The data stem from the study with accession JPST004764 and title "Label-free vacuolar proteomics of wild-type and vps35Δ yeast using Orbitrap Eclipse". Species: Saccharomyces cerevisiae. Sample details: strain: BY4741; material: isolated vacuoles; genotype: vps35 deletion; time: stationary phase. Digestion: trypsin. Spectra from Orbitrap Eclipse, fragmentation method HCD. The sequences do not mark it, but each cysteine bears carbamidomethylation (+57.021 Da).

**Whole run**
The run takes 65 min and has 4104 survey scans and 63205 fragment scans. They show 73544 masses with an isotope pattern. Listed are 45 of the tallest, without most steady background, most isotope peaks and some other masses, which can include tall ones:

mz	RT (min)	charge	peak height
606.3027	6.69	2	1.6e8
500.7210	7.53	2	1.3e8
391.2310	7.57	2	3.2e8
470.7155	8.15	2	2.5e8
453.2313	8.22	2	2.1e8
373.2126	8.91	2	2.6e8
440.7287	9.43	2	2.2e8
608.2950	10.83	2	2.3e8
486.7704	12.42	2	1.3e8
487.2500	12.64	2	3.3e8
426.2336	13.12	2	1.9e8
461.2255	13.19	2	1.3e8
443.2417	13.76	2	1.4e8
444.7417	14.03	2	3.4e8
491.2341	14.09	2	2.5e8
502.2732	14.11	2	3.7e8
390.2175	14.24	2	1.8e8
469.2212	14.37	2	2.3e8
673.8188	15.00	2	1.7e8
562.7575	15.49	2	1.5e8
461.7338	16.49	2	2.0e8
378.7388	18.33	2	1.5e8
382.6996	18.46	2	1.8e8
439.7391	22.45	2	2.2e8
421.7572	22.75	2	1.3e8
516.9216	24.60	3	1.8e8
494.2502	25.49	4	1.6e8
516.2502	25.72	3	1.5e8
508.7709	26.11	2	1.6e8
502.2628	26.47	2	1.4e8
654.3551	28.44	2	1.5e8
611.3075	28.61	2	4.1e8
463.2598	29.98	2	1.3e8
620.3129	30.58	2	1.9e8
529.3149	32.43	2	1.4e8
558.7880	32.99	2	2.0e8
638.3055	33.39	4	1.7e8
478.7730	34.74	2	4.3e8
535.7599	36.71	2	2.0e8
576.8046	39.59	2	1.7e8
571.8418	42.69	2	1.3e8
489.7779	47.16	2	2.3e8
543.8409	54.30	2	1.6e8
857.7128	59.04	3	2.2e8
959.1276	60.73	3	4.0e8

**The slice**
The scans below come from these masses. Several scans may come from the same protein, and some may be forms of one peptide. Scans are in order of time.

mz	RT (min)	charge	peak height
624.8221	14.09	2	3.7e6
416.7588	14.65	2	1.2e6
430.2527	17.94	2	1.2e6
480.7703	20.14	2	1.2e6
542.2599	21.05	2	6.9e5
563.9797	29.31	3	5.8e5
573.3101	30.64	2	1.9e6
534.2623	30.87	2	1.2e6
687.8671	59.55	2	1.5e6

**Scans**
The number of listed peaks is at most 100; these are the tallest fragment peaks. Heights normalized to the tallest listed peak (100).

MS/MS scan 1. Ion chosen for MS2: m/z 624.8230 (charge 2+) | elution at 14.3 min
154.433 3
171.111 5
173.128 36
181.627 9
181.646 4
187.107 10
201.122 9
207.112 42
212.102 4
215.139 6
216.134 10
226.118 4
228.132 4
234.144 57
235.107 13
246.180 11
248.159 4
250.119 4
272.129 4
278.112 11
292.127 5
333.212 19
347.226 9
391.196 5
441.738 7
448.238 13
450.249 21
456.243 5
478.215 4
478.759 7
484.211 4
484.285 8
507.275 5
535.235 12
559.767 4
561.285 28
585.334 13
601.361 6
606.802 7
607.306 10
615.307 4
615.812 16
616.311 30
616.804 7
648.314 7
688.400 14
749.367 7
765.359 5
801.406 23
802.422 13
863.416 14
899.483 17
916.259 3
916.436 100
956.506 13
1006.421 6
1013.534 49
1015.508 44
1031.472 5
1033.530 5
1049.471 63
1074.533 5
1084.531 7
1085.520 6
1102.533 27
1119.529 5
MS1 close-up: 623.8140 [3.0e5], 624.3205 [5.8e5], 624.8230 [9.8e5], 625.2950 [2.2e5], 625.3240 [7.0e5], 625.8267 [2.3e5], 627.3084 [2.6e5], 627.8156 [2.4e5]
Suggested sequence: RDVLTTDDVSK
Certainty: almost certain
Could also be: none in contention
Explained peaks:
- y2, 234.144
- y3, 333.212
- y4, 448.238
- y7, 765.359
- b4, 484.285
- b5, 585.334
- b7, 801.406
- b8, 916.436
- b9, 1015.508
- b10, 1102.533
- y2-18, 216.134
- y10-18, 1074.533
- b10-18, 1084.531
- parent-18^2, 615.812
- parent-17^2, 616.311
- VS internal, 187.107
- LT internal, 215.139
Probable second peptide in the scan: TVGENTLGDDTK, charge 2, m/z 625.30; its peaks: b2 201.122, y2 248.159, y4 478.215, y5 535.235, y6 648.314, y7 749.367, y10 1049.471

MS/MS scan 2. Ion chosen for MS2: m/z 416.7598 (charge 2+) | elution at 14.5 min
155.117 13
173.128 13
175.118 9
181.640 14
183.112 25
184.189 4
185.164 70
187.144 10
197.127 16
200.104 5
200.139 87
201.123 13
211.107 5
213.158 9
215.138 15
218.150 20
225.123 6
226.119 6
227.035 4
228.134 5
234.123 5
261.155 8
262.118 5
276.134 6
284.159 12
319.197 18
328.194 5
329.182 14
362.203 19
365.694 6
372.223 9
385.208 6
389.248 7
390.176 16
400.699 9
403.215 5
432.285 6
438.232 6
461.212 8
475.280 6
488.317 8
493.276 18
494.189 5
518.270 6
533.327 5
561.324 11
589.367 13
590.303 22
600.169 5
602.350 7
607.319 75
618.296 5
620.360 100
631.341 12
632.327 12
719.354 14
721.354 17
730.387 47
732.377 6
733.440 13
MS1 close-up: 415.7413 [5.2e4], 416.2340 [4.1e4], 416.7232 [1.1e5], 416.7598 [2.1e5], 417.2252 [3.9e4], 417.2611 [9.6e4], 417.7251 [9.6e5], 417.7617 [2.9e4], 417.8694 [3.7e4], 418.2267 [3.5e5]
Suggested sequence: VISTLTAK
Certainty: almost certain
Could also be: none in contention
Explained peaks:
- y2, 218.150
- y3, 319.197
- y4, 432.285
- y5, 533.327
- y6, 620.360
- y7, 733.440
- b2, 213.158
- y2-18, 200.139
- y2-17, 201.123
- y6-18, 602.350
- a2, 185.164
- STLT internal, 403.215

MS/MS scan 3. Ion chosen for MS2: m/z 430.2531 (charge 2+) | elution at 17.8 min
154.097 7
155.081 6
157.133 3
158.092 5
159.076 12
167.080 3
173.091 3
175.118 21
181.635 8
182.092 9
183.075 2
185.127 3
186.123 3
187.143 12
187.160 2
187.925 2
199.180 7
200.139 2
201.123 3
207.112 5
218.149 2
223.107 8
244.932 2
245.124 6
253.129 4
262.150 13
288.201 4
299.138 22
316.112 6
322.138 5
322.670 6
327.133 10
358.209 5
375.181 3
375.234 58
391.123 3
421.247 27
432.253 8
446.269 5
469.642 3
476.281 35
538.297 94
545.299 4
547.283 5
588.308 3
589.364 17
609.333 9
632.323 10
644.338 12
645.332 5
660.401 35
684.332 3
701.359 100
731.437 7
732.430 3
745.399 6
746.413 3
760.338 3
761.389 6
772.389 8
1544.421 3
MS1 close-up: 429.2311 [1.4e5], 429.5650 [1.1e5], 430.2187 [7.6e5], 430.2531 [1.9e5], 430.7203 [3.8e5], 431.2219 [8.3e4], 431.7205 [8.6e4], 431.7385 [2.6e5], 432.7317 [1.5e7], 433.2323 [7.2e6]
Suggested sequence: QAALTSLR
Certainty: almost certain
Could also be: none in contention
Explained peaks:
- y1, 175.118
- y2, 288.201
- y3, 375.234
- y4, 476.281
- y5, 589.364
- y6, 660.401
- y7, 731.437
- y1-17, 158.092
- y3-17, 358.209
- b2-18, 182.092
- b2-17, 183.075
- b3-18, 253.129
- parent-18^2, 421.247

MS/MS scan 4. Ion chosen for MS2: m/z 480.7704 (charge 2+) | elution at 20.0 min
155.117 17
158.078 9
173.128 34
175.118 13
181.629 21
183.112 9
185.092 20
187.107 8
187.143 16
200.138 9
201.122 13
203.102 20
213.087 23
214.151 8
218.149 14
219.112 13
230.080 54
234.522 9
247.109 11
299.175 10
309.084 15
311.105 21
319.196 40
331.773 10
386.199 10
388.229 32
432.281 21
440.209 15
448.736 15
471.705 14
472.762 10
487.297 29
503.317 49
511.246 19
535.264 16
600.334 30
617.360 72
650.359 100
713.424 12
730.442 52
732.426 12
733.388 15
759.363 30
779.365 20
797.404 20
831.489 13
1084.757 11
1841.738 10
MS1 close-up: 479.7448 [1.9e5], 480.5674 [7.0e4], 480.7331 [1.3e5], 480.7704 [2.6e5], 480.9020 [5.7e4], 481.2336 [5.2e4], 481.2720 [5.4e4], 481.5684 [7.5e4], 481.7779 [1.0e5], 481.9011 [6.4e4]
Suggested sequence: ETLNALTAK
Certainty: almost certain
Could also be: none in contention
Explained peaks:
- y2, 218.149
- y3, 319.196
- y4, 432.281
- y5, 503.317
- y6, 617.360
- y7, 730.442
- y8, 831.489
- y2-18, 200.138
- y2-17, 201.122
- y6-17, 600.334
- y7-17, 713.424
- b2-18, 213.087
- b4-18, 440.209
- b5-18, 511.246
- b8-17, 797.404
- a2, 203.102

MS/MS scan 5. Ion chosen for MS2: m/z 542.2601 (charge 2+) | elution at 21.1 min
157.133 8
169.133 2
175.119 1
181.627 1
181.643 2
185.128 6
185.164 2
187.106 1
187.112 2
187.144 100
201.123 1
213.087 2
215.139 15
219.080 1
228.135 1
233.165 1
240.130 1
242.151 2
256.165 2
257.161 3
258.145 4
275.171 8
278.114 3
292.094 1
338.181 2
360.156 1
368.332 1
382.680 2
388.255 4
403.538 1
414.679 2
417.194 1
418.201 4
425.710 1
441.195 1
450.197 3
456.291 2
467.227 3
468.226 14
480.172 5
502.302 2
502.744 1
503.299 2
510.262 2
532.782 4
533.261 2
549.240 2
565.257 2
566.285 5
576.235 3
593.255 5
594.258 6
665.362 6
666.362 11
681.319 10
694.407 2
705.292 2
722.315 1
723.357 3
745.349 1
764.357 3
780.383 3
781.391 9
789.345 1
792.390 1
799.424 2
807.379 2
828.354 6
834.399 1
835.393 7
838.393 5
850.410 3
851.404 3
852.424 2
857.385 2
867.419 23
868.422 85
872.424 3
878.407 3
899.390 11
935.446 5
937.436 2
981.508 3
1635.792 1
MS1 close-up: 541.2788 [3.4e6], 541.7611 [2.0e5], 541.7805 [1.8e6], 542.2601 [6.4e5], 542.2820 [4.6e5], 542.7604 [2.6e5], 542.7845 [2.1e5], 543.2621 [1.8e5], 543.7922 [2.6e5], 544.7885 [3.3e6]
Suggested sequence: ALAM[Oxidation]DVEYR
Certainty: highly likely
Could also be: none in contention
Explained peaks:
- y1, 175.119
- y2, 338.181
- y3, 467.227
- y4, 566.285
- y5, 681.319
- y6, 828.354
- y6^2, 414.679
- y7, 899.390
- y7^2, 450.197
- b2, 185.128
- b3, 256.165
- y6-64, 764.357
- y6-64^2, 382.680
- y7-64, 835.393
- y7-64^2, 418.201
- y7-18^2, 441.195
- a2, 157.133
- parent-64^2, 510.262
- parent-18^2, 533.261

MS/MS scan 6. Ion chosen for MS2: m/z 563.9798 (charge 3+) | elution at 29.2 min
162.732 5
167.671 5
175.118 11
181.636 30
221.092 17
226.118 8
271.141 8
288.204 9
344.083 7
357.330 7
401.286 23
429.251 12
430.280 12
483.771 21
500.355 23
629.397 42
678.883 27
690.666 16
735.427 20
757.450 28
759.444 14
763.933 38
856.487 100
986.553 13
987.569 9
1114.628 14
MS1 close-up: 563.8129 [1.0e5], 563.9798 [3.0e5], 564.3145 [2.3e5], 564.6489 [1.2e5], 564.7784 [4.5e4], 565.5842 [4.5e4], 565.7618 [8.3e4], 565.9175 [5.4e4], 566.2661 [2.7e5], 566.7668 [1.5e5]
Suggested sequence: none found

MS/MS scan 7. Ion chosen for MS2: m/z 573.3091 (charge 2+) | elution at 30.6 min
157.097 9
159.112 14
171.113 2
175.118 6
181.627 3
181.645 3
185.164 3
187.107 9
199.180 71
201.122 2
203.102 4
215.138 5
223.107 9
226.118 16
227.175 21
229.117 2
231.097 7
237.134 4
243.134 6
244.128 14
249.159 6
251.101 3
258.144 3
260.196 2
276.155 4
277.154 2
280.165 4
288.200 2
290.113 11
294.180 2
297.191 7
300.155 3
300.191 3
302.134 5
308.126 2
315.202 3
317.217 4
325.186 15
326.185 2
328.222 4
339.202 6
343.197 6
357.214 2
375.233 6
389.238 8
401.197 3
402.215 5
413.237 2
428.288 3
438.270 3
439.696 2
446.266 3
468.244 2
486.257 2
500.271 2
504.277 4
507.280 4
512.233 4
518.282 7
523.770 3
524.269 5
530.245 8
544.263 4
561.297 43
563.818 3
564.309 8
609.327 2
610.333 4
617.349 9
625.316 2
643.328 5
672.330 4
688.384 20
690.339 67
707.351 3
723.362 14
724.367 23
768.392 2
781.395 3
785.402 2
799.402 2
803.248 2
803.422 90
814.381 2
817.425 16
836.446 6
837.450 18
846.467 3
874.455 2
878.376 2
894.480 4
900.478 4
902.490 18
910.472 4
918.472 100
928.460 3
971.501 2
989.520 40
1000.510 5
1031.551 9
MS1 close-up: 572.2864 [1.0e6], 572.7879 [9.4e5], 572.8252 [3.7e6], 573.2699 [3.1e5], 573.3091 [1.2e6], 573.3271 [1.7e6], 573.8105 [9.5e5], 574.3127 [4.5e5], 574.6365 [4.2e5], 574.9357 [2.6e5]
Suggested sequence: GVSVLEGESIR
Certainty: almost certain
Could also be: none in contention
Explained peaks:
- y1, 175.118
- y2, 288.200
- y3, 375.233
- y4, 504.277
- y5, 561.297
- y6, 690.339
- y7, 803.422
- y7^2, 402.215
- y8, 902.490
- y9, 989.520
- b2, 157.097
- b3, 244.128
- b4, 343.197
- b10, 971.501
- y6-18, 672.330
- y9-18^2, 486.257
- b3-18, 226.118
- b4-18, 325.186
- b5-18, 438.270
- a4, 315.202
- parent-18^2, 564.309
- LEG internal, 300.155
- SVL internal, 300.191
Probable second peptide in the scan: IITEAVEIEK, charge 2, m/z 572.82; its peaks: b2 227.175, y2 276.155, b3 328.222, y3 389.238, y4 518.282, y5 617.349, y6 688.384, y7 817.425, y8 918.472, y9 1031.551

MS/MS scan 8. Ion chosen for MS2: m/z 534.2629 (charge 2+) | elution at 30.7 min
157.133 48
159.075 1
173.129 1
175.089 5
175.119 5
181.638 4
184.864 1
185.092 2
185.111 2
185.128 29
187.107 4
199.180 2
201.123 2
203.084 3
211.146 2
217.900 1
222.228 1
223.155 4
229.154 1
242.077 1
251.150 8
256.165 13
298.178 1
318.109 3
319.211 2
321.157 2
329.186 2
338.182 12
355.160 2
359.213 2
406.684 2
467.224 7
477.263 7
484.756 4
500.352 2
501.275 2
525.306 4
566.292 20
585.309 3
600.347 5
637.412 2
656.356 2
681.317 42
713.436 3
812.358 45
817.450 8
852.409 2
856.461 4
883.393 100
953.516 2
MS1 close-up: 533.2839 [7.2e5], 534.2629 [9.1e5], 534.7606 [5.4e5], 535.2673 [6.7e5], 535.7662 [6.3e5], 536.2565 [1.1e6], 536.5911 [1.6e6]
Relative to scan 5, this peptide measures about 15.99 Da lighter. Recurring here: that scan's b2, b3, y1, y2, y3, y4 and y5. Moved by the same mass, divided by the ion's charge: scan 5's y6 to 812.358, y6^2 to 406.684, y7 to 883.393.
Suggested sequence: ALAMDVEYR
Certainty: almost certain
Could also be: none in contention
Explained peaks:
- y1, 175.119
- y2, 338.182
- y3, 467.224
- y4, 566.292
- y5, 681.317
- y6, 812.358
- y6^2, 406.684
- y7, 883.393
- b2, 185.128
- b3, 256.165
- y2-17, 321.157
- a2, 157.133
- AM-28 internal, 175.089
- AM internal, 203.084
- AMD internal, 318.109

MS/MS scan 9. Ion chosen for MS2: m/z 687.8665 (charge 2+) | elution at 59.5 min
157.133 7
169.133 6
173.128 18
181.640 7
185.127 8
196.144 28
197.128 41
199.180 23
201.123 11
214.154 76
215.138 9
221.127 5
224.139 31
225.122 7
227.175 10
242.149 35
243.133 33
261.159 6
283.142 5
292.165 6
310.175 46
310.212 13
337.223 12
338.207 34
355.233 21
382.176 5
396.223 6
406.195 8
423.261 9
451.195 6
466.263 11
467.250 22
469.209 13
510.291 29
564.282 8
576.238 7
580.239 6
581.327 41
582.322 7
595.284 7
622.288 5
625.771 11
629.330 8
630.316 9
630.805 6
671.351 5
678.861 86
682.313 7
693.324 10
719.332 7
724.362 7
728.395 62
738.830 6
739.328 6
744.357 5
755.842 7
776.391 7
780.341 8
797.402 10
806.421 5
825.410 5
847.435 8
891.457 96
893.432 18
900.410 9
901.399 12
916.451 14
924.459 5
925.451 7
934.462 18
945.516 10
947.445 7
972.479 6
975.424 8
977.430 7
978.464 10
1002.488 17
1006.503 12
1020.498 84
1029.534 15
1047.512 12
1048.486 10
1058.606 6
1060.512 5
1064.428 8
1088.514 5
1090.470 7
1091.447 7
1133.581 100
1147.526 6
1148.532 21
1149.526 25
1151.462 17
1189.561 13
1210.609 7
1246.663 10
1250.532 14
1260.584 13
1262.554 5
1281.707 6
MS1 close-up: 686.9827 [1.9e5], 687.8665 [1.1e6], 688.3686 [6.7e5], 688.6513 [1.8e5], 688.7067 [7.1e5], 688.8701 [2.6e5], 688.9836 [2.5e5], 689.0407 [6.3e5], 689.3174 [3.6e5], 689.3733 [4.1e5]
Suggested sequence: QLLEYFASIYK
Certainty: almost certain
Could also be: none in contention
Explained peaks:
- y2, 310.175
- y3, 423.261
- y4, 510.291
- y5, 581.327
- y6, 728.395
- y7, 891.457
- y8, 1020.498
- y9, 1133.581
- y10, 1246.663
- b2, 242.149
- b3, 355.233
- y2-18, 292.165
- y8-18, 1002.488
- b2-18, 224.139
- b2-17, 225.122
- b3-18, 337.223
- b3-17, 338.207
- b4-18, 466.263
- b4-17, 467.250
- b5-18, 629.330
- b5-17, 630.316
- b6-18, 776.391
- b7-18, 847.435
- b8-18, 934.462
- b10-18, 1210.609
- a2, 214.154
- parent-18^2, 678.861
- SI-28 internal, 173.128
- LL-28 internal, 199.180
- SI internal, 201.123
- LE-28 internal, 215.138
- LL internal, 227.175
- LE internal, 243.133
- YFA internal, 382.176
- LEY internal, 406.195
- YFAS internal, 469.209
Probable second peptide in the scan: KTEEEYLLIDESLLQLK, charge 3, m/z 688.71; its peaks: b6 780.341, y8 945.516, b8 1006.503, y9 1058.606

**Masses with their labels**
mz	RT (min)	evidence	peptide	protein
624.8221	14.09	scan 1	RDVLTTDDVSK	TAF6
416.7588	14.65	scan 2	VISTLTAK	TAF6
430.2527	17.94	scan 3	QAALTSLR	TAF6
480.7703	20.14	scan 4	ETLNALTAK	AZF1
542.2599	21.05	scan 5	ALAM[Oxidation]DVEYR	TAF6
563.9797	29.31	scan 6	unknown	-
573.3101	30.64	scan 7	GVSVLEGESIR	TAF6
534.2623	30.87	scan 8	ALAMDVEYR	TAF6
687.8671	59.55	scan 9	QLLEYFASIYK	AZF1

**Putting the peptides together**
- Scans 1, 2, 3, 5, 7 and 8: 5 peptides of SAGA complex/transcription factor TFIID complex subunit TAF6 (TAF6, P53040). These scans cover residues 36-44, 61-71, 230-237, 249-256 and 396-406 of its 516 residues.
- Scans 4 and 9: 2 peptides of Transcription factor AZF1 (AZF1, P41696). These scans cover residues 704-712 and 728-738 of its 914 residues.